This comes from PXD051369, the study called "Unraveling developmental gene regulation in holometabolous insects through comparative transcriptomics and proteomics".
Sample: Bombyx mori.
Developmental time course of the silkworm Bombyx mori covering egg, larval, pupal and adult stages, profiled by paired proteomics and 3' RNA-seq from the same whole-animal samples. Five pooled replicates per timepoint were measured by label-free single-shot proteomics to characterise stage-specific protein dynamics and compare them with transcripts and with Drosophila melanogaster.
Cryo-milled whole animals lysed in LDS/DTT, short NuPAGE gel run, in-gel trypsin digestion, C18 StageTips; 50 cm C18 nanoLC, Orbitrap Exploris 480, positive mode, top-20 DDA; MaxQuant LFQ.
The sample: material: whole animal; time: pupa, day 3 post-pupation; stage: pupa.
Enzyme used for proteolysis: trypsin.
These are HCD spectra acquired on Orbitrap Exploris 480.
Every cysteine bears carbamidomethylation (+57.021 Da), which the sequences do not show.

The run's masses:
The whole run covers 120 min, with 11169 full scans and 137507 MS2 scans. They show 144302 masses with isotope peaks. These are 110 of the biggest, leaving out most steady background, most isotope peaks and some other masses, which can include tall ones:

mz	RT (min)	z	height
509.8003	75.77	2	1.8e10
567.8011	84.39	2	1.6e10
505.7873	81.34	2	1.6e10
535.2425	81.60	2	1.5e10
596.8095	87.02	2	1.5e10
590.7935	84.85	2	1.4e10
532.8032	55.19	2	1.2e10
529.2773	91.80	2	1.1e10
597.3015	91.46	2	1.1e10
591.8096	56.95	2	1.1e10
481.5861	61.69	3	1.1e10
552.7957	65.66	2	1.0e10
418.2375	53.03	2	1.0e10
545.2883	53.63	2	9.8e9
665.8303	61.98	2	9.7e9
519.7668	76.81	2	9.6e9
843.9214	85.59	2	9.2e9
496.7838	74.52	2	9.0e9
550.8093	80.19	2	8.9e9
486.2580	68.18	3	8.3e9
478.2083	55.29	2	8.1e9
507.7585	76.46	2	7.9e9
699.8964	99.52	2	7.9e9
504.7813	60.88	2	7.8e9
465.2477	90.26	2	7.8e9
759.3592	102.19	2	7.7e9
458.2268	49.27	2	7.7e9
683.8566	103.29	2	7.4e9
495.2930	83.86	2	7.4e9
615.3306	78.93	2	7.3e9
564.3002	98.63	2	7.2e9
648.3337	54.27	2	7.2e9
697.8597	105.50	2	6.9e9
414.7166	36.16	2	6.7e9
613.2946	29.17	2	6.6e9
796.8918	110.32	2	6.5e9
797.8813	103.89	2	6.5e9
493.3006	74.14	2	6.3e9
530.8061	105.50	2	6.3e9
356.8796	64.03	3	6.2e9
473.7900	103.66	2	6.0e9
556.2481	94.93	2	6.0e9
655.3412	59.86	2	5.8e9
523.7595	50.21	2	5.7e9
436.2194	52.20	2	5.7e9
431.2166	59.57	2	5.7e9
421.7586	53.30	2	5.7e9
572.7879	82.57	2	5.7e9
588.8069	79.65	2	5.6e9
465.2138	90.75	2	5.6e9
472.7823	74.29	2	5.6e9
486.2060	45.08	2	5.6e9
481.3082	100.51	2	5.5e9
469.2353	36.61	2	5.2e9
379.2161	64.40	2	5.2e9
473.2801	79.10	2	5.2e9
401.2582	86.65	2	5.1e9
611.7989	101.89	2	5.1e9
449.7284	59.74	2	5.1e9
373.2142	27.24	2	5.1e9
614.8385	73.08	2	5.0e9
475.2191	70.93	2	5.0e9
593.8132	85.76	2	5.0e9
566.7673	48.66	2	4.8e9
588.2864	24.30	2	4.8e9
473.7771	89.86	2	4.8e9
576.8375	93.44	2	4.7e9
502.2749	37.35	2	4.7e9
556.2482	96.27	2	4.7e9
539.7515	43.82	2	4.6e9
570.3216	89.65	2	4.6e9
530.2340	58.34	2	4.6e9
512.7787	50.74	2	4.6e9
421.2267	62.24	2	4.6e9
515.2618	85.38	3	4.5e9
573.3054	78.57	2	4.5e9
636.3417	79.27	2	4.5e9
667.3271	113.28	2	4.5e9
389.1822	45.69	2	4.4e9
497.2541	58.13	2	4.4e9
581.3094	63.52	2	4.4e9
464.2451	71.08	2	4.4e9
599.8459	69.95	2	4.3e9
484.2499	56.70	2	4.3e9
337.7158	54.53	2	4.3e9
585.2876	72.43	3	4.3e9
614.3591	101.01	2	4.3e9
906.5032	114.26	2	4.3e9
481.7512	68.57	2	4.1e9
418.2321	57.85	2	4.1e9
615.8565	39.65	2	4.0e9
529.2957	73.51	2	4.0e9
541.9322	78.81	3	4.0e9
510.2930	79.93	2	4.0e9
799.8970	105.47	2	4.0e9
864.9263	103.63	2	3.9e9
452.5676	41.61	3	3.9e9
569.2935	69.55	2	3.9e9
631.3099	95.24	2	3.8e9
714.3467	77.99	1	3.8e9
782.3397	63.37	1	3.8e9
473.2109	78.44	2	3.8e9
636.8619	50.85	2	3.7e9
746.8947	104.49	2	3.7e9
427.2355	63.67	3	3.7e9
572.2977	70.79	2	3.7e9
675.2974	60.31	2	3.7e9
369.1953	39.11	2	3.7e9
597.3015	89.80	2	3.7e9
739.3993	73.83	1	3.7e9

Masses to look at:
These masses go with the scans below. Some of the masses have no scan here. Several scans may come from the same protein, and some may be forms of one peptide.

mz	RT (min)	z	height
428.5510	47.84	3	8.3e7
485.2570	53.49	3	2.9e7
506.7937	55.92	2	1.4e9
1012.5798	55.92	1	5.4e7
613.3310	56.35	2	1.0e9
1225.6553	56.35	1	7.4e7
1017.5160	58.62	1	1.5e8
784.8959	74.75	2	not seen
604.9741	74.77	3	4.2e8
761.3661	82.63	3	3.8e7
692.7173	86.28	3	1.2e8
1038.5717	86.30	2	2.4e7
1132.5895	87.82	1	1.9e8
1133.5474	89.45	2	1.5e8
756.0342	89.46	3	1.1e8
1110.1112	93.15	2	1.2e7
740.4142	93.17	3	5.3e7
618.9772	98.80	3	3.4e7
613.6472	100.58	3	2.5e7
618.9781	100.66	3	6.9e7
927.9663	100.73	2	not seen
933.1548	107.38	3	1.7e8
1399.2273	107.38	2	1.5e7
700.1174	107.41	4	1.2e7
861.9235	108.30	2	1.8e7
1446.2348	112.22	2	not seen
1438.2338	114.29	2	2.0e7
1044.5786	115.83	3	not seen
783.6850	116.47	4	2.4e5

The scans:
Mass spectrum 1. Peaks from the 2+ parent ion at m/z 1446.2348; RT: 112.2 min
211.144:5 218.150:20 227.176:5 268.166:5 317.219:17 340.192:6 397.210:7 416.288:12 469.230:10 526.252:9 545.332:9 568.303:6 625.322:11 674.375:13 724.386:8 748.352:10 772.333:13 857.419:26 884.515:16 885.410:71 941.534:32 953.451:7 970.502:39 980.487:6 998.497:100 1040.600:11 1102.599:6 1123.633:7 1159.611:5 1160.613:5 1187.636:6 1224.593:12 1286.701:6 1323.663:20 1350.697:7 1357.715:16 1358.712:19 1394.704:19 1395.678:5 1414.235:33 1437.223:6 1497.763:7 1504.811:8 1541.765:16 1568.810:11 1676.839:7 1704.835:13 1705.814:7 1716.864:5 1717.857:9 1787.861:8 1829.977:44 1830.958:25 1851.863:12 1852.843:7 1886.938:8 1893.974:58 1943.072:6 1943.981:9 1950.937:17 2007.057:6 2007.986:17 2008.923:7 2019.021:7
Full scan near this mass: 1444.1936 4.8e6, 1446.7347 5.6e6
Suggested sequence: ILAGDYDHLPEVAFYM[Oxidation]VGPIEEVVAK
ID confidence: near certain, 99%
Identified fragments: y2 at 218.150; y3 at 317.219; y4 at 416.288; y5 at 545.332; y6 at 674.375; y8 at 884.515; y9 at 941.534; y10 at 1040.600; y11 at 1187.636; y12 at 1350.697; y13 at 1497.763; y14 at 1568.810; y17 at 1893.974; y18 at 2007.057; b2 at 227.176; b7 at 748.352; b8 at 885.410; b9 at 998.497; b11 at 1224.593; b12 at 1323.663; b13 at 1394.704; b14 at 1541.765; b15 at 1704.835; b16 at 1851.863; b17 at 1950.937; y11-CH4SO at 1123.633; y12-CH4SO at 1286.701; y14-CH4SO at 1504.811; y17-CH4SO at 1829.977; b9-H2O at 980.487; b16-CH4SO at 1787.861; b17-CH4SO at 1886.938; a8 at 857.419; a9 at 970.502; a15 at 1676.839; parent-CH4SO^2 at 1414.235; parent-H2O^2 at 1437.223; internal LP at 211.144; internal GPI at 268.166; internal PEVA at 397.210; internal PIEE at 469.230; internal PIEEV at 568.303

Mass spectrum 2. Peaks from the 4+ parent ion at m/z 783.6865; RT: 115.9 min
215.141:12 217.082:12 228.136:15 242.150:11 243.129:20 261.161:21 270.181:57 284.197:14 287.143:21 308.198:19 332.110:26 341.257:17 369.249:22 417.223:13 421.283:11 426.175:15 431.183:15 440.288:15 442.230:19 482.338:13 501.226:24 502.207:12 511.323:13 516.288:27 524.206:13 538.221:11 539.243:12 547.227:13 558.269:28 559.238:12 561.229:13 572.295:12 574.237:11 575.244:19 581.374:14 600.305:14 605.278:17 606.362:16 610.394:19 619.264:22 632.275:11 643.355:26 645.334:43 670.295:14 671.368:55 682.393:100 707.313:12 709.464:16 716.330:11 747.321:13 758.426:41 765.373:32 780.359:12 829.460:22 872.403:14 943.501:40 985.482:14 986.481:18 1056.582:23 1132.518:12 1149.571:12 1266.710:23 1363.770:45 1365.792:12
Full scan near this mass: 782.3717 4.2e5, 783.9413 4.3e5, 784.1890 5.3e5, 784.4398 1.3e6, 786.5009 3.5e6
Suggested sequence: VVAVIGAVVDVQFEDNLPPILNALEVQNR
ID confidence: near certain, 99%
Identified fragments: y3 at 417.223; y4 at 516.288; y5 at 645.334; y6 at 758.426; y7 at 829.460; y8 at 943.501; y9 at 1056.582; y11 at 1266.710; y12 at 1363.770; y12^2 at 682.393; b3 at 270.181; b4 at 369.249; b5 at 482.338; b7 at 610.394; b8 at 709.464; a4 at 341.257; internal GAV at 228.136; internal IGA at 242.150; internal AVI at 284.197; internal LPP at 308.198; internal LPPI at 421.283; internal VDVQ at 442.230; internal PPILNA at 606.362

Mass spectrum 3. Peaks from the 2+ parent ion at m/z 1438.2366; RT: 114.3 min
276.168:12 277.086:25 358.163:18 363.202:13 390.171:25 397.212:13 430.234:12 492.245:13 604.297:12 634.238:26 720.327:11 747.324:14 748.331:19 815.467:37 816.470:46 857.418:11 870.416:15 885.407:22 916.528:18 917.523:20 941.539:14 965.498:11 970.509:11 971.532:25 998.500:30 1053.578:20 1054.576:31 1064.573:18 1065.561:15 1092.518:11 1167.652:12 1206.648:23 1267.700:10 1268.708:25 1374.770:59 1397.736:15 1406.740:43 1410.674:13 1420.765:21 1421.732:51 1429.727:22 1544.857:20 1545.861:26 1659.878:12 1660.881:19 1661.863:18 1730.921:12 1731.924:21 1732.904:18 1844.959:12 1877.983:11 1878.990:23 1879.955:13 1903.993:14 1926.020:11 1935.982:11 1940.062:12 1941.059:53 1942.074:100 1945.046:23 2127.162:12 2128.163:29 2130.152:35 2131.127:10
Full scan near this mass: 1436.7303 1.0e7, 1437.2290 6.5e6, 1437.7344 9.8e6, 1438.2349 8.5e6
Against scan 1, this peptide measures about 16.00 Da lighter. Shared peaks include scan 1's b8, b9 and y9. Moved by the same mass: scan 1's y17 to 1877.983.
Suggested sequence: ILAGDYDHLPEVAFYMVGPIEEVVAK
ID confidence: toss-up, 60%
Competing matches: TSNNNNVIKFGDNSSAIKGFQHTILR (long shot, 10%)
Different peptides fit this precursor.
Identified fragments for the leading candidate: y9 at 941.539; y17 at 1877.983; y19 at 2128.163; y19^2 at 1064.573; b8 at 885.407; b9 at 998.500; a8 at 857.418; a9 at 970.509; parent-NH3^2 at 1429.727; y17 isotope at 1878.990

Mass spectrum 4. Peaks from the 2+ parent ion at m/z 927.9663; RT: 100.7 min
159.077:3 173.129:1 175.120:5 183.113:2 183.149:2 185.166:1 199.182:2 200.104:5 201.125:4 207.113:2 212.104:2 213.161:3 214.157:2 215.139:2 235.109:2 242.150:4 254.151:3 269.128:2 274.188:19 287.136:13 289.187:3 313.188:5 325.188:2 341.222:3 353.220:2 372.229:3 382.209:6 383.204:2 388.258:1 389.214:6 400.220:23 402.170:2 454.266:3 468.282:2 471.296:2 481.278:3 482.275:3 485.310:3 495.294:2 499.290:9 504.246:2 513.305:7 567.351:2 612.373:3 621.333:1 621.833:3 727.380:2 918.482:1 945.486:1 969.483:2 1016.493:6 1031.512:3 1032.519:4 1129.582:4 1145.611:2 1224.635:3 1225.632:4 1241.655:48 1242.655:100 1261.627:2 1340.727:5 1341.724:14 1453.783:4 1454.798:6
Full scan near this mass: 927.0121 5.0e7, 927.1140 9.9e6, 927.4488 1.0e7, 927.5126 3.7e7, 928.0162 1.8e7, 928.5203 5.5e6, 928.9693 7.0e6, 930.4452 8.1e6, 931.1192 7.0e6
Suggested sequence: no peptide assigned

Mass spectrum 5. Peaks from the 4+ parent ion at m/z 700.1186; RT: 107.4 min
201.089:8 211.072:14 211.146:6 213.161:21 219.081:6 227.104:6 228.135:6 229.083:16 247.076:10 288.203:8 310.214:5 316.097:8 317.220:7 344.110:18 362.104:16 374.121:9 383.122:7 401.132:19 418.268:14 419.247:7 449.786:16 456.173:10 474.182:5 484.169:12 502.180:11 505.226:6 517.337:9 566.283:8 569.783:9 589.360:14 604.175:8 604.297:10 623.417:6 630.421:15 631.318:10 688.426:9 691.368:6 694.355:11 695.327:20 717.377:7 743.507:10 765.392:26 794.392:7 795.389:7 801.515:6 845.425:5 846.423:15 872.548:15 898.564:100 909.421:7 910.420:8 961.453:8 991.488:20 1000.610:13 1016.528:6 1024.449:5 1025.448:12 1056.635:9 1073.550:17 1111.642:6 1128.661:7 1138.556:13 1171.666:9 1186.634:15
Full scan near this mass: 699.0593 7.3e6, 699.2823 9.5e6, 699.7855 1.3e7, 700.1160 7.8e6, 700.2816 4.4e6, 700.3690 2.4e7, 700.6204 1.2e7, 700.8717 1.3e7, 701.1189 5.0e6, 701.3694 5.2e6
Suggested sequence: TAAIHAEAPEFVDMSVQQEILVTGIK
ID confidence: very likely, 90%
Identified fragments: y3 at 317.220; y4 at 418.268; y5 at 517.337; y6 at 630.421; y7 at 743.507; y8 at 872.548; y9 at 1000.610; y10 at 1128.661; b7 at 694.355; b8 at 765.392; b10 at 991.488; b11 at 1138.556; b11^2 at 569.783; y10-NH3 at 1111.642
Apparently also in the isolation window: LVLGGLEIVGDDAK (2+, m/z 699.90): b2 at 213.161; y5 at 505.226; y6 at 604.297; y7 at 717.377; y8 at 846.423; y10 at 1016.528; y11 at 1073.550; y12 at 1186.634

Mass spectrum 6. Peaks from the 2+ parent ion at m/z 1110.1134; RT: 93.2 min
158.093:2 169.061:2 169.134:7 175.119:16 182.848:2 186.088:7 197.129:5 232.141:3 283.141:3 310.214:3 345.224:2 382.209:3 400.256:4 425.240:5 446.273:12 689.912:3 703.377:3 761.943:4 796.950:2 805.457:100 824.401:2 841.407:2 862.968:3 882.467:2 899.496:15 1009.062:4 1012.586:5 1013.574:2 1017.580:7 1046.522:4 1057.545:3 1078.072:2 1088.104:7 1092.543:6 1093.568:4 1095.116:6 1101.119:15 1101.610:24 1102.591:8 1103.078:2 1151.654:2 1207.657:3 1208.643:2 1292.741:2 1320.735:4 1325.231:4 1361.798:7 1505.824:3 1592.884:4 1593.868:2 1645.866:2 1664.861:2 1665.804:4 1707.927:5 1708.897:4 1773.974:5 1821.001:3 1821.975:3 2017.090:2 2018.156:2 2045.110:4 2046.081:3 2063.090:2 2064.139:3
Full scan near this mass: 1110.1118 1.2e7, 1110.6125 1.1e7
Suggested sequence: GQPVLDSGSPIRIPVGAETLGR
ID confidence: near certain, 99%
Identified fragments: y1 at 175.119; y2 at 232.141; y3 at 345.224; y4 at 446.273; y7 at 703.377; y9 at 899.496; y10 at 1012.586; y13^2 at 689.912; y15^2 at 761.943; y16^2 at 805.457; y17^2 at 862.968; y20^2 at 1017.580; b2 at 186.088; b3 at 283.141; b4 at 382.209; b9 at 841.407; b12 at 1207.657; b13 at 1320.735; b21 at 2045.110; y9-NH3 at 882.467; y11-NH3 at 1151.654; y13-NH3 at 1361.798; y16-NH3 at 1592.884; y16-NH3^2 at 796.950; y18-NH3 at 1821.001; y20-NH3^2 at 1009.062; b2-NH3 at 169.061; a2 at 158.093; a13 at 1292.741; parent-H2O^2 at 1101.119; parent-NH3^2 at 1101.610; internal PV-CO at 169.134; internal PV at 197.129; internal PVL at 310.214; internal PVLD at 425.240

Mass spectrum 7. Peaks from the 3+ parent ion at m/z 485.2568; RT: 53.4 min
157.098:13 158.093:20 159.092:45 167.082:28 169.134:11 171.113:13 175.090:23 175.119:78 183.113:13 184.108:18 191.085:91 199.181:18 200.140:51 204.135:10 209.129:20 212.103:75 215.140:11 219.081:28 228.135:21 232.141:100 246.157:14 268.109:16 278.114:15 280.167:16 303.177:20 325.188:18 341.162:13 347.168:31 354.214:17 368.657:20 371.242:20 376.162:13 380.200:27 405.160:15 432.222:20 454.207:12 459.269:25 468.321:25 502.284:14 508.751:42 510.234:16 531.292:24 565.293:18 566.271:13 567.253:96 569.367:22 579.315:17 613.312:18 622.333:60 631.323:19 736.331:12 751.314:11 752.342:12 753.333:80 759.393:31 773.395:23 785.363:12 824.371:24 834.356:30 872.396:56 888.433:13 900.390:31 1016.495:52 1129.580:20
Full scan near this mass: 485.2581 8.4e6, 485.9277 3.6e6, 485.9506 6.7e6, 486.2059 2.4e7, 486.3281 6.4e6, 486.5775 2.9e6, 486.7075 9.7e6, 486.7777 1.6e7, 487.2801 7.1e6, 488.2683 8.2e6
Suggested sequence: PNIIGAEHYNVAR
ID confidence: near certain, 99%
Identified fragments: y1 at 175.119; y2 at 246.157; y4 at 459.269; y5 at 622.333; y6 at 759.393; y6^2 at 380.200; y7 at 888.433; y9 at 1016.495; y9^2 at 508.751; y10 at 1129.580; y10^2 at 565.293; b2 at 212.103; b3 at 325.188; y1-NH3 at 158.093; b12-H2O^2 at 631.323; a2 at 184.108

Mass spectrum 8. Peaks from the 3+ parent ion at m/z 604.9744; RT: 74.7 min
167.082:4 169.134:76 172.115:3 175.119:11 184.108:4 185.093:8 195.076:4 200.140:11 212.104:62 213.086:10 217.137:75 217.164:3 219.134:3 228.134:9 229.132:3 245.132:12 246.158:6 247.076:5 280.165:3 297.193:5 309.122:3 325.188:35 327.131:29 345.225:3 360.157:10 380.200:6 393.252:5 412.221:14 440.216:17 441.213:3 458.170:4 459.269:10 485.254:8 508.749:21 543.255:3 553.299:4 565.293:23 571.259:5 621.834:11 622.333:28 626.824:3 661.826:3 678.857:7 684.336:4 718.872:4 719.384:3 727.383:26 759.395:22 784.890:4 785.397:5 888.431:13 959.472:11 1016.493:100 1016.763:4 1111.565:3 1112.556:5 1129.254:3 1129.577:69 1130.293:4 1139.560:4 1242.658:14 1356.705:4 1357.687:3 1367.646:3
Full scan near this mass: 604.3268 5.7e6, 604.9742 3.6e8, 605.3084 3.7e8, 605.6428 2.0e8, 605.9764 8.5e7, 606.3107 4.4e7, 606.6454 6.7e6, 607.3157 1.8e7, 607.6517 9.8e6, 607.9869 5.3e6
Compared with scan 7, the neutral mass is about 359.15 Da heavier. Recurring here: that scan's y5, y6, y6^2, y7, y9, y9^2, y10 and y10^2. Shifted by that mass: scan 7's b2 to 571.259 (b5 here), b3 to 684.336 (b6 here).
Suggested sequence: IMDPNIIGAEHYNVAR
ID confidence: near certain, 99%
Identified fragments: y1 at 175.119; y2 at 246.158; y3 at 345.225; y4 at 459.269; y5 at 622.333; y6 at 759.395; y6^2 at 380.200; y7 at 888.431; y8 at 959.472; y9 at 1016.493; y9^2 at 508.749; y10 at 1129.577; y10^2 at 565.293; y11 at 1242.658; y11^2 at 621.834; y12 at 1356.705; y12^2 at 678.857; y13^2 at 727.383; y13^3 at 485.254; y14^2 at 784.890; b2 at 245.132; b3 at 360.157; b5 at 571.259; b6 at 684.336; y2-NH3 at 229.132; y10-H2O at 1111.565; y10-NH3 at 1112.556; y13-NH3^2 at 718.872; a2 at 217.137; internal PN-CO at 184.108; internal DP-CO at 185.093; internal NI-CO at 200.140; internal PN at 212.104; internal DP at 213.086; internal NI at 228.134; internal MD at 247.076; internal PNI at 325.188; internal DPN at 327.131; internal DPNI at 440.216; internal MDPN at 458.170; y14^2 isotope at 785.397

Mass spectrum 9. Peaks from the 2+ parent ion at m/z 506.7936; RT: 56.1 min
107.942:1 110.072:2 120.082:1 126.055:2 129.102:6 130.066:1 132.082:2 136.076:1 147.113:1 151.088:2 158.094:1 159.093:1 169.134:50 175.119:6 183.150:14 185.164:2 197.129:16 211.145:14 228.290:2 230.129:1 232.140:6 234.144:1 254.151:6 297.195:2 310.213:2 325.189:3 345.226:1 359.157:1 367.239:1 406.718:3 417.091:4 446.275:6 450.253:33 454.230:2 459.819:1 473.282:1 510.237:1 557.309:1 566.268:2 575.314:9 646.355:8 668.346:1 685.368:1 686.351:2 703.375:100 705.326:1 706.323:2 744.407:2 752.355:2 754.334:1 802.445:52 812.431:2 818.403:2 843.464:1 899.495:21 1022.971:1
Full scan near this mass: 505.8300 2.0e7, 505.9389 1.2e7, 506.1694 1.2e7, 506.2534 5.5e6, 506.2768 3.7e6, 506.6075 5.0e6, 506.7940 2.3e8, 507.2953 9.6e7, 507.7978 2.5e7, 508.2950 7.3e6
Against scan 6, this peptide measures about 1206.64 Da lighter. The peaks in common include that scan's y1, y2, y3, y4, y7 and y9.
Suggested sequence: IPVGAETLGR
ID confidence: near certain, 99%
Identified fragments: y1 at 175.119; y2 at 232.140; y3 at 345.226; y4 at 446.275; y5 at 575.314; y6 at 646.355; y7 at 703.375; y8 at 802.445; y9 at 899.495; y9^2 at 450.253; b2 at 211.145; b3 at 310.213; b4 at 367.239; y1-NH3 at 158.094; y5-H2O at 557.309; y7-H2O at 685.368; y7-NH3 at 686.351; a2 at 183.150; internal PV-CO at 169.134; internal PV at 197.129; internal PVG at 254.151; internal PVGA at 325.189; internal GAET at 359.157; internal PVGAE at 454.230

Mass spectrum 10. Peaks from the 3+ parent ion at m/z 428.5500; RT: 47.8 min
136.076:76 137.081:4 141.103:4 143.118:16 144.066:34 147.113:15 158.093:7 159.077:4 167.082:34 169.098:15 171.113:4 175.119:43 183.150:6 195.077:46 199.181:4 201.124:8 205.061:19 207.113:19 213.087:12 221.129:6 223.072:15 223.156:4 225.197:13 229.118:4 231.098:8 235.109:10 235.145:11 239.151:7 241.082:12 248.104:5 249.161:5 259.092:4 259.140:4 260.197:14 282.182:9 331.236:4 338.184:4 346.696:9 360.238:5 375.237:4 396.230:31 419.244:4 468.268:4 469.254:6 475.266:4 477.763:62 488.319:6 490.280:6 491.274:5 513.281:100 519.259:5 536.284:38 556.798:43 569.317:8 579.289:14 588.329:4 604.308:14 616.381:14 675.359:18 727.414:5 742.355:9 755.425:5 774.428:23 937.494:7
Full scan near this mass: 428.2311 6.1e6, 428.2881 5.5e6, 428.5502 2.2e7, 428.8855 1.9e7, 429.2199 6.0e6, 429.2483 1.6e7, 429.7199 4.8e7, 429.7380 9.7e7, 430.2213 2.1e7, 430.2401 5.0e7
Suggested sequence: unassigned

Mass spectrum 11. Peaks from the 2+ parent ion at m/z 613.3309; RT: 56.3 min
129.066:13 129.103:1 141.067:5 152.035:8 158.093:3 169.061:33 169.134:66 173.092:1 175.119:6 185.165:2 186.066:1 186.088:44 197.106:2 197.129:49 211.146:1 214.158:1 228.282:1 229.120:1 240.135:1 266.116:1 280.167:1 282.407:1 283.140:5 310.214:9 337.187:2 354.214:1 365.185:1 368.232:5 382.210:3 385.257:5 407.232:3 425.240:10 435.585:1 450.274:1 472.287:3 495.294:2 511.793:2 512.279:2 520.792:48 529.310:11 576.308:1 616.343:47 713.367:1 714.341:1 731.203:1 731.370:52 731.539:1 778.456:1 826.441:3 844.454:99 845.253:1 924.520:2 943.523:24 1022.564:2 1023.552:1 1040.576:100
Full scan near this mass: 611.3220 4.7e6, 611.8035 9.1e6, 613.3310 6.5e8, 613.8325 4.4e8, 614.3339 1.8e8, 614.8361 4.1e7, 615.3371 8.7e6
Against scan 6, this peptide measures about 993.56 Da lighter. The peaks in common include that scan's b2, b3, b4 and y1. Shifted by that mass, divided by the ion's charge: scan 6's y20^2 to 520.792 (y10^2 here).
Suggested sequence: GQPVLDSGSPIR
ID confidence: near certain, 99%
Identified fragments: y1 at 175.119; y3 at 385.257; y4 at 472.287; y5 at 529.310; y6 at 616.343; y7 at 731.370; y8 at 844.454; y9 at 943.523; y10 at 1040.576; y10^2 at 520.792; b2 at 186.088; b3 at 283.140; b4 at 382.210; b5 at 495.294; y3-NH3 at 368.232; y5-NH3 at 512.279; y7-NH3 at 714.341; y8-H2O at 826.441; y10-H2O at 1022.564; y10-NH3 at 1023.552; y11-NH3^2 at 576.308; b2-NH3 at 169.061; b3-NH3 at 266.116; b4-NH3 at 365.185; a2 at 158.093; a4 at 354.214; internal PV-CO at 169.134; internal PV at 197.129; internal PI at 211.146; internal LD at 229.120; internal PVL at 310.214; internal PVLD at 425.240

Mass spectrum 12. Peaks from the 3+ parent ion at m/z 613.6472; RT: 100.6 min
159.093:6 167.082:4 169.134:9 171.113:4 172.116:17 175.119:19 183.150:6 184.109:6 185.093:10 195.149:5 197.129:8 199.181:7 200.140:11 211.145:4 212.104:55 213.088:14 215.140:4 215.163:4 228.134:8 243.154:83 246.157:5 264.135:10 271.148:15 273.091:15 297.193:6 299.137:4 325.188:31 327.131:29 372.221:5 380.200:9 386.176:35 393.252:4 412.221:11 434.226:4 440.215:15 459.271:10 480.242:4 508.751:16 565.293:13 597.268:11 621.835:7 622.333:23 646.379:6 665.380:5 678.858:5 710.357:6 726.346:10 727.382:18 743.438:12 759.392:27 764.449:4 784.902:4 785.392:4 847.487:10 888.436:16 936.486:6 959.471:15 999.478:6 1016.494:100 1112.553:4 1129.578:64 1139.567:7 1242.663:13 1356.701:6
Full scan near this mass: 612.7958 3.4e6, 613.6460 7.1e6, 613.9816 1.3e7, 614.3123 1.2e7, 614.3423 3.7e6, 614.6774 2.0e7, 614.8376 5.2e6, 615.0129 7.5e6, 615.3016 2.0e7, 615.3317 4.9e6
Against scan 8, the neutral mass is about 26.02 Da heavier. Shared peaks include that scan's y10, y10^2, y11, y11^2, y12, y12^2, y13^2 and y14^2. Moved by the same mass: that scan's b2 to 271.148, b3 to 386.176, b5 to 597.268, b6 to 710.357.
Suggested sequence: [Delta:H(2)C(2)]-IMDPNIIGAEHYNVAR
ID confidence: very likely, 90%
Identified fragments: y1 at 175.119; y2 at 246.157; y4 at 459.271; y5 at 622.333; y6 at 759.392; y6^2 at 380.200; y7 at 888.436; y8 at 959.471; y8^2 at 480.242; y9 at 1016.494; y9^2 at 508.751; y10 at 1129.578; y10^2 at 565.293; y11 at 1242.663; y11^2 at 621.835; y12 at 1356.701; y12^2 at 678.858; y13^2 at 727.382; y14^2 at 784.902; b2 at 271.148; b3 at 386.176; b5 at 597.268; b6 at 710.357; y10-NH3 at 1112.553; a2 at 243.154; internal IG at 171.113; internal PN-CO at 184.109; internal DP-CO at 185.093; internal NI-CO at 200.140; internal PN at 212.104; internal DP at 213.088; internal NI at 228.134; internal PNI at 325.188; internal DPN at 327.131; internal DPNI at 440.215

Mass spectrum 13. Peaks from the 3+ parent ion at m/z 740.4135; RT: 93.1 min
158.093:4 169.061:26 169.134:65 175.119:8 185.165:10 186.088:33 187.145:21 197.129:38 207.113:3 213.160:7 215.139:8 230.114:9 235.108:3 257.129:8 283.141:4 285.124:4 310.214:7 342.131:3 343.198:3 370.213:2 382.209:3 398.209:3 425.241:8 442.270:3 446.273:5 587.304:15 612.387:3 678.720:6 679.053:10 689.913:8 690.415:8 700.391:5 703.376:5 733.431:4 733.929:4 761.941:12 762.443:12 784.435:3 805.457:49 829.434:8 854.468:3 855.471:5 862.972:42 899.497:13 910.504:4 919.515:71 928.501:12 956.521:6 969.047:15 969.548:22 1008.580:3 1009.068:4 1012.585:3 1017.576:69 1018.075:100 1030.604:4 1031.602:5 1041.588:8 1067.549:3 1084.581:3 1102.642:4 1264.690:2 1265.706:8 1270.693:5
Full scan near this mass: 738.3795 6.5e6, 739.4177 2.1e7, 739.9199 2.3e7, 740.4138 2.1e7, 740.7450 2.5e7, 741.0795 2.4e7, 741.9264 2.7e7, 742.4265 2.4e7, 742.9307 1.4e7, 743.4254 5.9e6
The same neutral mass as scan 6, at another charge and at about the same time. Recurring here: scan 6's y7, y9, y10, y13^2, y15^2, y16^2, y17^2 and y20^2.
Suggested sequence: GQPVLDSGSPIRIPVGAETLGR
ID confidence: near certain, 99%
Identified fragments: y1 at 175.119; y4 at 446.273; y7 at 703.376; y9 at 899.497; y10 at 1012.585; y13^2 at 689.913; y14^2 at 733.431; y15^2 at 761.941; y16^2 at 805.457; y17^2 at 862.972; y18^2 at 919.515; y19^2 at 969.047; y20^2 at 1017.576; y20^3 at 678.720; b2 at 186.088; b3 at 283.141; b4 at 382.209; y8-H2O at 784.435; y18-H2O^2 at 910.504; y20-NH3^2 at 1009.068; b2-NH3 at 169.061; b14-H2O^2 at 700.391; a2 at 158.093; internal PV-CO at 169.134; internal VL-CO at 185.165; internal TL-CO at 187.145; internal PV at 197.129; internal VL at 213.160; internal TL at 215.139; internal PVL at 310.214; internal PVLD at 425.241; y20^3 isotope at 679.053; y13^2 isotope at 690.415; y14^2 isotope at 733.929; y15^2 isotope at 762.443; y19^2 isotope at 969.548; y20^2 isotope at 1018.075

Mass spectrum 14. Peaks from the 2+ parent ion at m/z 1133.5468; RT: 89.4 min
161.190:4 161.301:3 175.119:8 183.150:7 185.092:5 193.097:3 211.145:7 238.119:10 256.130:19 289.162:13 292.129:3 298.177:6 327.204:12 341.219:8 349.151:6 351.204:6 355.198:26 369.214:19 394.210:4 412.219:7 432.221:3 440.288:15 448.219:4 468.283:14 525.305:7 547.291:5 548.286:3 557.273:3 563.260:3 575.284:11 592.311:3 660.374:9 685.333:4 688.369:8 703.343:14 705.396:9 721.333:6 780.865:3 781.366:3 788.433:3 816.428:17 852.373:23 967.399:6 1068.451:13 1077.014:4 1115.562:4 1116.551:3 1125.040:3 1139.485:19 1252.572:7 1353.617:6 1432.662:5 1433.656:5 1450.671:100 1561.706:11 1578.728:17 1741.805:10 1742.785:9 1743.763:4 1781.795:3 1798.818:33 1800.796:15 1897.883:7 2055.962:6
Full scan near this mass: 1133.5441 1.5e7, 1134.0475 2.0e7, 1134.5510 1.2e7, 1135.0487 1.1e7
Suggested sequence: IPSAVGYQPTLATDMGTMQER
ID confidence: near certain, 99%
Identified fragments: y1 at 175.119; y3 at 432.221; y4 at 563.260; y6 at 721.333; y7 at 852.373; y8 at 967.399; y9 at 1068.451; y10 at 1139.485; y11 at 1252.572; y12 at 1353.617; y13 at 1450.671; y14 at 1578.728; y15 at 1741.805; y16 at 1798.818; y17 at 1897.883; y19 at 2055.962; y20^2 at 1077.014; b2 at 211.145; b3 at 298.177; b4 at 369.214; b5 at 468.283; b6 at 525.305; b7 at 688.369; b8 at 816.428; y13-H2O at 1432.662; y13-NH3 at 1433.656; y14-NH3 at 1561.706; y14-H2O^2 at 780.865; y16-NH3 at 1781.795; b4-H2O at 351.204; a2 at 183.150; a4 at 341.219; a5 at 440.288; a7 at 660.374; a8 at 788.433; parent-NH3^2 at 1125.040; internal PS at 185.092; internal PSA-H2O at 238.119; internal PSA at 256.130; internal YQ at 292.129; internal GYQ at 349.151; internal PSAV at 355.198; internal PSAVG at 412.219; internal VGYQ at 448.219; internal PSAVGY at 575.284; y14-H2O^2 isotope at 781.366

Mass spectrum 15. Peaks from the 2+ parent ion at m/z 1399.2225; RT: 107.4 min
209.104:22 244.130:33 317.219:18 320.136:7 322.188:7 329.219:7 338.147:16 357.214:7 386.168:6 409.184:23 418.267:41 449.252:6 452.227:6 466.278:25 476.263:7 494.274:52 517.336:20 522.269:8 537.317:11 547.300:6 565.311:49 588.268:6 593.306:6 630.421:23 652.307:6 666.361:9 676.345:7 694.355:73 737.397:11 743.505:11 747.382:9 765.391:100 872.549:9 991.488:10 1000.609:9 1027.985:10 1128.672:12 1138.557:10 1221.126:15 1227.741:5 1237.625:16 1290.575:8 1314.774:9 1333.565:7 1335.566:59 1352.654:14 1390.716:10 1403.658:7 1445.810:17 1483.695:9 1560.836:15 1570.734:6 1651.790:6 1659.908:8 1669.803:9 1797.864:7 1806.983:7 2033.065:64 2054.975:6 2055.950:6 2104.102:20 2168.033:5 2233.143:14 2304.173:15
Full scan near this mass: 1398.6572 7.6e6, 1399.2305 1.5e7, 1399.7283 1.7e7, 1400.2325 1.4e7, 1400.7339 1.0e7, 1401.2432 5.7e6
Same neutral mass as scan 5, in a different charge state and at about the same time. Recurring here: that scan's y3, y4, y5, y6, y7, y8, y9 and y10.
Suggested sequence: TAAIHAEAPEFVDMSVQQEILVTGIK
ID confidence: near certain, 99%
Identified fragments: y3 at 317.219; y4 at 418.267; y5 at 517.336; y6 at 630.421; y7 at 743.505; y8 at 872.549; y9 at 1000.609; y10 at 1128.672; y11 at 1227.741; y12 at 1314.774; y13 at 1445.810; y14 at 1560.836; y15 at 1659.908; y16 at 1806.983; y18 at 2033.065; y19 at 2104.102; y20 at 2233.143; y21 at 2304.173; y22^2 at 1221.126; b3 at 244.130; b4 at 357.214; b5 at 494.274; b6 at 565.311; b7 at 694.355; b8 at 765.391; b10 at 991.488; b11 at 1138.557; b12 at 1237.625; b13 at 1352.654; b14 at 1483.695; b15 at 1570.734; b16 at 1669.803; b17 at 1797.864; b19^2 at 1027.985; b20 at 2168.033; b5-H2O at 476.263; b6-H2O at 547.300; b7-H2O at 676.345; b8-H2O at 747.382; b16-H2O at 1651.790; a4 at 329.219; a5 at 466.278; a6 at 537.317; a7 at 666.361; a8 at 737.397; parent-NH3^2 at 1390.716; internal HA at 209.104; internal HAE-H2O at 320.136; internal AIH at 322.188; internal HAE at 338.147; internal QQE at 386.168; internal HAEA at 409.184; internal PEFVD at 588.268

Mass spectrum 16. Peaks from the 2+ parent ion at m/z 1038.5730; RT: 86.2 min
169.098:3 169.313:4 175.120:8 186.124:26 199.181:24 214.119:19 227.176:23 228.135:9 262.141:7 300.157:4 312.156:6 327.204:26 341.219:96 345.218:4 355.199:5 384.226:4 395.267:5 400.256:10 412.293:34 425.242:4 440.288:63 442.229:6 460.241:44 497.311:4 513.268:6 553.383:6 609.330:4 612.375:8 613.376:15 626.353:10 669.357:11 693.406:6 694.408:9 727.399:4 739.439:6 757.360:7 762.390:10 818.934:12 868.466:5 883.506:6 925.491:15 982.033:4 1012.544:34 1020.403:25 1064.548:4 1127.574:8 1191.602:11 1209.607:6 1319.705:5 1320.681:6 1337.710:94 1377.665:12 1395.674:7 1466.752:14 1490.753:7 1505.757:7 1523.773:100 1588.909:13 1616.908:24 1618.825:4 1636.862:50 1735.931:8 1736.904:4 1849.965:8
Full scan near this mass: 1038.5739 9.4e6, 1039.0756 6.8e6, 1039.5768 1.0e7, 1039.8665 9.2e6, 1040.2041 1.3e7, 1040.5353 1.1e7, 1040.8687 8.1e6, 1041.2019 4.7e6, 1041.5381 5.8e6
Suggested sequence: IINVIGEPIDERGPIPTDK
ID confidence: near certain, 99%
Identified fragments: y2 at 262.141; y4 at 460.241; y7 at 727.399; y8 at 883.506; y9 at 1012.544; y10 at 1127.574; y12 at 1337.710; y12^2 at 669.357; y13 at 1466.752; y14 at 1523.773; y14^2 at 762.390; y15 at 1636.862; y15^2 at 818.934; y16 at 1735.931; y16^2 at 868.466; y17 at 1849.965; y17^2 at 925.491; y18^2 at 982.033; b2 at 227.176; b3 at 341.219; b4 at 440.288; b7 at 739.439; b15 at 1616.908; y4-H2O at 442.229; y12-H2O at 1319.705; y12-NH3 at 1320.681; y14-H2O at 1505.757; a2 at 199.181; a4 at 412.293; a15 at 1588.909; internal NV-CO at 186.124; internal NV at 214.119; internal IN at 228.135; internal IGE at 300.157; internal INV at 327.204; internal NVIG at 384.226

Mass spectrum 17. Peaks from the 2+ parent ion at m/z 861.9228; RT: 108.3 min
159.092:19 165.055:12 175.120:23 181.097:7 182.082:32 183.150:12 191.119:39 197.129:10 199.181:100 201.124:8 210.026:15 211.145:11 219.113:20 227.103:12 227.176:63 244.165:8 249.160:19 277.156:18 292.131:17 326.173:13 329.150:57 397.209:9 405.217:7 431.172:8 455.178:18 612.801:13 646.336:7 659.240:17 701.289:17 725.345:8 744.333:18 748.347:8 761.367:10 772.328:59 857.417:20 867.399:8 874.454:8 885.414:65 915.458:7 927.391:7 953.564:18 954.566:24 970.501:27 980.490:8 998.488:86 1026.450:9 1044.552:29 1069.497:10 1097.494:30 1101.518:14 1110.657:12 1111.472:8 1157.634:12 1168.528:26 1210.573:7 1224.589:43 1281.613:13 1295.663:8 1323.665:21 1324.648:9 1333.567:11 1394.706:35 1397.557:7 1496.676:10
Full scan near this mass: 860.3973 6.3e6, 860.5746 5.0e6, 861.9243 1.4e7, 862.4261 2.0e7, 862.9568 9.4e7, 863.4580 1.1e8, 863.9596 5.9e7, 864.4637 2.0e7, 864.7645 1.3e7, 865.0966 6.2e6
Against scan 1, the neutral mass is about 1168.62 Da lighter. The peaks in common include scan 1's b2, b7, b8, b9, b11, b12 and b13. Shifted by that mass: scan 1's y17 to 725.345 (y6 here).
Suggested sequence: ILAGDYDHLPEVAFY
ID confidence: near certain, 99%
Identified fragments: y1 at 182.082; y2 at 329.150; y6 at 725.345; y13 at 1496.676; b2 at 227.176; b7 at 748.347; b8 at 885.414; b9 at 998.488; b11 at 1224.589; b11^2 at 612.801; b12 at 1323.665; b13 at 1394.706; b8-H2O at 867.399; b9-H2O at 980.490; a2 at 199.181; a8 at 857.417; a9 at 970.501; a12 at 1295.663; internal LP-CO at 183.150; internal AF-CO at 191.119; internal LP at 211.145; internal AF at 219.113; internal PE at 227.103; internal PEV at 326.173; internal PEVA at 397.209

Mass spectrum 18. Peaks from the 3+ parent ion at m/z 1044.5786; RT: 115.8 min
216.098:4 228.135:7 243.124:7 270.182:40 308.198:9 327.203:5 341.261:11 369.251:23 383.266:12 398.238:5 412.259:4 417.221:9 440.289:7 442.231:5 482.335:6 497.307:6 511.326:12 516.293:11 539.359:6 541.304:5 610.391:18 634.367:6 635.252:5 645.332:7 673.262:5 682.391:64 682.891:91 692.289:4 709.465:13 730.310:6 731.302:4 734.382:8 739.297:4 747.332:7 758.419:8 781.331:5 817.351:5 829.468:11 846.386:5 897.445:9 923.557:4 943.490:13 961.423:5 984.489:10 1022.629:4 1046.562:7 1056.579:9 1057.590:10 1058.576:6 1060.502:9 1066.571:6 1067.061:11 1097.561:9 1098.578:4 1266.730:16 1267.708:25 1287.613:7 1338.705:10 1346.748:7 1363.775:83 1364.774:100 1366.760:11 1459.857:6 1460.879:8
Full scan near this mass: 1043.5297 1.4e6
The same neutral mass as scan 2, in a different charge state and at about the same time. Shared peaks include that scan's y5, y6, y7, y8, y9, y11, y12 and y12^2.
Suggested sequence: VVAVIGAVVDVQFEDNLPPILNALEVQNR
ID confidence: near certain, 99%
Identified fragments: y3 at 417.221; y4 at 516.293; y5 at 645.332; y6 at 758.419; y7 at 829.468; y8 at 943.490; y9 at 1056.579; y11 at 1266.730; y12 at 1363.775; y12^2 at 682.391; b3 at 270.182; b4 at 369.251; b5 at 482.335; b6 at 539.359; b7 at 610.391; b8 at 709.465; b10 at 923.557; b11 at 1022.629; y12-NH3 at 1346.748; y18-H2O^2 at 1046.562; internal VQ at 228.135; internal LPP at 308.198; internal GAVV at 327.203; internal VAVI at 383.266; internal ILNA at 412.259; internal VDVQ at 442.231; y12^2 isotope at 682.891; y9 isotope at 1057.590; y12 isotope at 1364.774

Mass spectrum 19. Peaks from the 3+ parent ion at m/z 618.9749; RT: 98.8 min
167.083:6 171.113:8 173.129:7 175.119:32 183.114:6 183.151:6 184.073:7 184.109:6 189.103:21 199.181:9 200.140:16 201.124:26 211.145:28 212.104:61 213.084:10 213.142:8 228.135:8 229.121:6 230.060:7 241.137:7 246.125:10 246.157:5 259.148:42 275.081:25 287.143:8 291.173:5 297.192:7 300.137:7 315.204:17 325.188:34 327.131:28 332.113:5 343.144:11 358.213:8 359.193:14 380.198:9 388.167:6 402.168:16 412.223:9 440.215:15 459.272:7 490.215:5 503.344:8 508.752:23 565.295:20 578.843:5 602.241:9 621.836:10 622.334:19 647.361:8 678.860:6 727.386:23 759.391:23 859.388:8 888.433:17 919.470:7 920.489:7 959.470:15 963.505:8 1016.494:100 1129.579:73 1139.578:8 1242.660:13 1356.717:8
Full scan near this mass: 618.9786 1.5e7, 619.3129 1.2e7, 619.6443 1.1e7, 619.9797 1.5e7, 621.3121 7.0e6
Relative to scan 8, the neutral mass is about 42.00 Da heavier. Shared peaks include that scan's y9^2, y10, y10^2, y11, y11^2, y12, y12^2 and y13^2. Moved by the same mass: that scan's b3 to 402.168.
Suggested sequence: [Acetyl]-IMDPNIIGAEHYNVAR
ID confidence: very likely, 85%
Identified fragments: y1 at 175.119; y2 at 246.157; y4 at 459.272; y5 at 622.334; y6 at 759.391; y6^2 at 380.198; y7 at 888.433; y8 at 959.470; y9 at 1016.494; y9^2 at 508.752; y10 at 1129.579; y10^2 at 565.295; y11 at 1242.660; y11^2 at 621.836; y12 at 1356.717; y12^2 at 678.860; y13^2 at 727.386; b2 at 287.143; b3 at 402.168; a2 at 259.148; internal IG at 171.113; internal PN-CO at 184.109; internal NI-CO at 200.140; internal PN at 212.104; internal NI at 228.135; internal PNI at 325.188; internal DPN at 327.131; internal DPNI at 440.215

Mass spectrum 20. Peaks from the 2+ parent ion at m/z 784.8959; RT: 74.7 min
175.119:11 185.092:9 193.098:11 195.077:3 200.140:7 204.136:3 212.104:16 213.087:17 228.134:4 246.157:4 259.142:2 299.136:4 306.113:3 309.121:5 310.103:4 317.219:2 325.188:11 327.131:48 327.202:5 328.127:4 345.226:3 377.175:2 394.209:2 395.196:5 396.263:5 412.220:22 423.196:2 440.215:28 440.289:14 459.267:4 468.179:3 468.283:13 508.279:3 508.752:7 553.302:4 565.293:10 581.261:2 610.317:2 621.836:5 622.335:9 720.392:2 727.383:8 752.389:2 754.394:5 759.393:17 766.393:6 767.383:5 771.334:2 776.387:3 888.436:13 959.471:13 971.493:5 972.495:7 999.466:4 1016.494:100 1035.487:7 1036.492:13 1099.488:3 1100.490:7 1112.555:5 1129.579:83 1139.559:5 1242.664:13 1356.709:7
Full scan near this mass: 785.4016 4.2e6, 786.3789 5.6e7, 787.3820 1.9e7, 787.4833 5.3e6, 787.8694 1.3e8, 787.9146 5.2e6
Compared with scan 7, this peptide measures about 115.03 Da heavier. Shared peaks include that scan's y4, y5, y6, y7, y9, y9^2, y10 and y10^2. Shifted by that mass: that scan's b2 to 327.131 (b3 here), b3 to 440.215 (b4 here).
Suggested sequence: DPNIIGAEHYNVAR
ID confidence: near certain, 99%
Identified fragments: y1 at 175.119; y2 at 246.157; y3 at 345.226; y4 at 459.267; y5 at 622.335; y6 at 759.393; y7 at 888.436; y8 at 959.471; y9 at 1016.494; y9^2 at 508.752; y10 at 1129.579; y10^2 at 565.293; y11 at 1242.664; y11^2 at 621.836; y12 at 1356.709; y13^2 at 727.383; b2 at 213.087; b3 at 327.131; b4 at 440.215; b5 at 553.302; b6 at 610.317; y9-NH3 at 999.466; y10-NH3 at 1112.555; b2-H2O at 195.077; b3-H2O at 309.121; b3-NH3 at 310.103; a2 at 185.092; a3 at 299.136; a4 at 412.220; parent-NH3^2 at 776.387; internal NI-CO at 200.140; internal PN at 212.104; internal NI at 228.134; internal PNI at 325.188

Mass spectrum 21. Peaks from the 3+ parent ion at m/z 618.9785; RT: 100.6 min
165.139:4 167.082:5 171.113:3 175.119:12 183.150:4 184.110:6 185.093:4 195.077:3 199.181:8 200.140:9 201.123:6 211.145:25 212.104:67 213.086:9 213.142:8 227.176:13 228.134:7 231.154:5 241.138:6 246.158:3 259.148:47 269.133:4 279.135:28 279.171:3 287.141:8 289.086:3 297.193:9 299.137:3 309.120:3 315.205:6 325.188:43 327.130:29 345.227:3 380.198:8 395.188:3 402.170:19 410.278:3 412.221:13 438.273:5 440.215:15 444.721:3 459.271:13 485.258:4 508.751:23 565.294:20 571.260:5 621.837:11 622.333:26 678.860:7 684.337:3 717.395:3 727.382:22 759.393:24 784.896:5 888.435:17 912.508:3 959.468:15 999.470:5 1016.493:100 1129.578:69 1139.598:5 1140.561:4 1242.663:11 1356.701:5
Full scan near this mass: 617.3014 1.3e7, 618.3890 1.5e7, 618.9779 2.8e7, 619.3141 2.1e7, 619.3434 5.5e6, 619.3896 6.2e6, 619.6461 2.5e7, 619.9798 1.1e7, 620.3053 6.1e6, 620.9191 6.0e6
Compared with scan 12, the neutral mass is about 15.99 Da heavier. Shared peaks include scan 12's y10, y10^2, y11, y11^2, y12, y12^2, y13^2 and y14^2. Shifted by that mass: that scan's b2 to 287.141, b3 to 402.170.
Suggested sequence: [Delta:H(2)C(2)]-IM[Oxidation]DPNIIGAEHYNVAR
ID confidence: very likely, 90%
Identified fragments: y1 at 175.119; y2 at 246.158; y3 at 345.227; y4 at 459.271; y5 at 622.333; y6 at 759.393; y6^2 at 380.198; y7 at 888.435; y7^2 at 444.721; y8 at 959.468; y9 at 1016.493; y9^2 at 508.751; y10 at 1129.578; y10^2 at 565.294; y11 at 1242.663; y11^2 at 621.837; y12 at 1356.701; y12^2 at 678.860; y13^2 at 727.382; y13^3 at 485.258; y14^2 at 784.896; b2 at 287.141; b3 at 402.170; y9-NH3 at 999.470; b2-H2O at 269.133; a2 at 259.148; internal IG at 171.113; internal PN-CO at 184.110; internal DP-CO at 185.093; internal II-CO at 199.181; internal NI-CO at 200.140; internal PN at 212.104; internal DP at 213.086; internal II at 227.176; internal NI at 228.134; internal PNI at 325.188; internal DPN at 327.130; internal PNII at 438.273; internal DPNI at 440.215

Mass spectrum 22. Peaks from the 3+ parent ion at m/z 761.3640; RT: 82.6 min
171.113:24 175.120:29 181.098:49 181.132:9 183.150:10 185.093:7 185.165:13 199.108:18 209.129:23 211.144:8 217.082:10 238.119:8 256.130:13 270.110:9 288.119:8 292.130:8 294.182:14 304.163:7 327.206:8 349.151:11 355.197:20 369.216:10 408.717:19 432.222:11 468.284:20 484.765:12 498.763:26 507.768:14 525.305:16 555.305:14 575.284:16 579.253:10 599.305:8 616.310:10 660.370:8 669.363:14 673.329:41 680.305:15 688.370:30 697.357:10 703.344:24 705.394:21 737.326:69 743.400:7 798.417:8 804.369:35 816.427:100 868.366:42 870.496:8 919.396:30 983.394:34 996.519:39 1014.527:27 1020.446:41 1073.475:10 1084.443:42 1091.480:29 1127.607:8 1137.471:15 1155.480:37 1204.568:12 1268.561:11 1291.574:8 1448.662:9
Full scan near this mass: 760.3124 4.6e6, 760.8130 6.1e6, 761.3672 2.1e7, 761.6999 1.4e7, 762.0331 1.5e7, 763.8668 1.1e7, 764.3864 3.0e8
Relative to scan 14, the neutral mass is about 15.99 Da heavier. Shared peaks include that scan's b2, b4, b5, b6, b7, b8, y1 and y3. Moved by the same mass: that scan's y4 to 579.253, y6 to 737.326, y7 to 868.366, y8 to 983.394, y9 to 1084.443.
Suggested sequence: IPSAVGYQPTLATDMGTM[Oxidation]QER
ID confidence: near certain, 98%
Identified fragments: y1 at 175.120; y2 at 304.163; y3 at 432.222; y4 at 579.253; y5 at 680.305; y6 at 737.326; y7 at 868.366; y8 at 983.394; y9 at 1084.443; y10 at 1155.480; y11 at 1268.561; b2 at 211.144; b4 at 369.216; b5 at 468.284; b6 at 525.305; b7 at 688.370; b8 at 816.427; b10 at 1014.527; b11 at 1127.607; y5-CH4SO at 616.310; y6-CH4SO at 673.329; y7-CH4SO at 804.369; y8-CH4SO at 919.396; y9-CH4SO at 1020.446; y10-CH4SO at 1091.480; y10-H2O at 1137.471; y11-CH4SO at 1204.568; y13-H2O at 1448.662; b8-H2O at 798.417; b10-H2O at 996.519; a2 at 183.150; a7 at 660.370; internal AV at 171.113; internal PT-H2O at 181.098; internal PS at 185.093; internal PT at 199.108; internal TD at 217.082; internal PSA-H2O at 238.119; internal PSA at 256.130; internal ATD-H2O at 270.110; internal ATD at 288.119; internal YQ at 292.130; internal GYQ at 349.151; internal PSAV at 355.197; internal PSAVGY at 575.284; internal PTLATD at 599.305

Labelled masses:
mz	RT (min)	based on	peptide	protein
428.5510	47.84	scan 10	no label	-
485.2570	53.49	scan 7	PNIIGAEHYNVAR	ATP synthase subunit beta (Q1HPT1)
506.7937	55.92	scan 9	IPVGAETLGR	ATP synthase subunit beta (Q1HPT1)
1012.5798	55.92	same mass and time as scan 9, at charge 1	IPVGAETLGR	ATP synthase subunit beta (Q1HPT1)
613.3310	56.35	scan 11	GQPVLDSGSPIR	ATP synthase subunit beta (Q1HPT1)
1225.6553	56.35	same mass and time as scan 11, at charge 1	GQPVLDSGSPIR	ATP synthase subunit beta (Q1HPT1)
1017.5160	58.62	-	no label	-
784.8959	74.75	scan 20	DPNIIGAEHYNVAR	ATP synthase subunit beta (Q1HPT1)
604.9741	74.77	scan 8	IMDPNIIGAEHYNVAR	ATP synthase subunit beta (Q1HPT1)
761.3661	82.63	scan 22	IPSAVGYQPTLATDMGTM[Oxidation]QER	ATP synthase subunit beta (Q1HPT1)
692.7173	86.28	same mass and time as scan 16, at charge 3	IINVIGEPIDERGPIPTDK	ATP synthase subunit beta (Q1HPT1)
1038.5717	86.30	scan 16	IINVIGEPIDERGPIPTDK	ATP synthase subunit beta (Q1HPT1)
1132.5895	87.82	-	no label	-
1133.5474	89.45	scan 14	IPSAVGYQPTLATDMGTMQER	ATP synthase subunit beta (Q1HPT1)
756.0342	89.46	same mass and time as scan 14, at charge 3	IPSAVGYQPTLATDMGTMQER	ATP synthase subunit beta (Q1HPT1)
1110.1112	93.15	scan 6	GQPVLDSGSPIRIPVGAETLGR	ATP synthase subunit beta (Q1HPT1)
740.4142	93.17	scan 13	GQPVLDSGSPIRIPVGAETLGR	ATP synthase subunit beta (Q1HPT1)
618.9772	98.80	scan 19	[Acetyl]-IMDPNIIGAEHYNVAR	ATP synthase subunit beta (Q1HPT1)
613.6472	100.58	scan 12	[Delta:H(2)C(2)]-IMDPNIIGAEHYNVAR	ATP synthase subunit beta (Q1HPT1)
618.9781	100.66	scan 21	[Delta:H(2)C(2)]-IM[Oxidation]DPNIIGAEHYNVAR	ATP synthase subunit beta (Q1HPT1)
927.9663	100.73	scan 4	no label	-
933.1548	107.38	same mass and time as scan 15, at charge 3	TAAIHAEAPEFVDMSVQQEILVTGIK	ATP synthase subunit beta (Q1HPT1)
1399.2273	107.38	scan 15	TAAIHAEAPEFVDMSVQQEILVTGIK	ATP synthase subunit beta (Q1HPT1)
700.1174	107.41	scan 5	TAAIHAEAPEFVDMSVQQEILVTGIK	ATP synthase subunit beta (Q1HPT1)
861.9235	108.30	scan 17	ILAGDYDHLPEVAFY	ATP synthase subunit beta (Q1HPT1)
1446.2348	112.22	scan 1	ILAGDYDHLPEVAFYM[Oxidation]VGPIEEVVAK	ATP synthase subunit beta (Q1HPT1)
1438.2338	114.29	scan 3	ILAGDYDHLPEVAFYMVGPIEEVVAK (uncertain)	ATP synthase subunit beta (Q1HPT1), if the peptide is right
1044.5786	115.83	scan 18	VVAVIGAVVDVQFEDNLPPILNALEVQNR	ATP synthase subunit beta (Q1HPT1)
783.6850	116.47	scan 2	VVAVIGAVVDVQFEDNLPPILNALEVQNR	ATP synthase subunit beta (Q1HPT1)

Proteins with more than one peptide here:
- Scans 1, 2, 5, 6, 7, 8, 9, 11, 12, 13, 14, 15, 16, 17, 18, 19, 20, 21 and 22: 12 peptides of ATP synthase subunit beta (Q1HPT1). These scans cover residues 52-80, 111-177, 314-334, 396-411 and 483-508 of its 516 residues. Scan 3 may belong here too.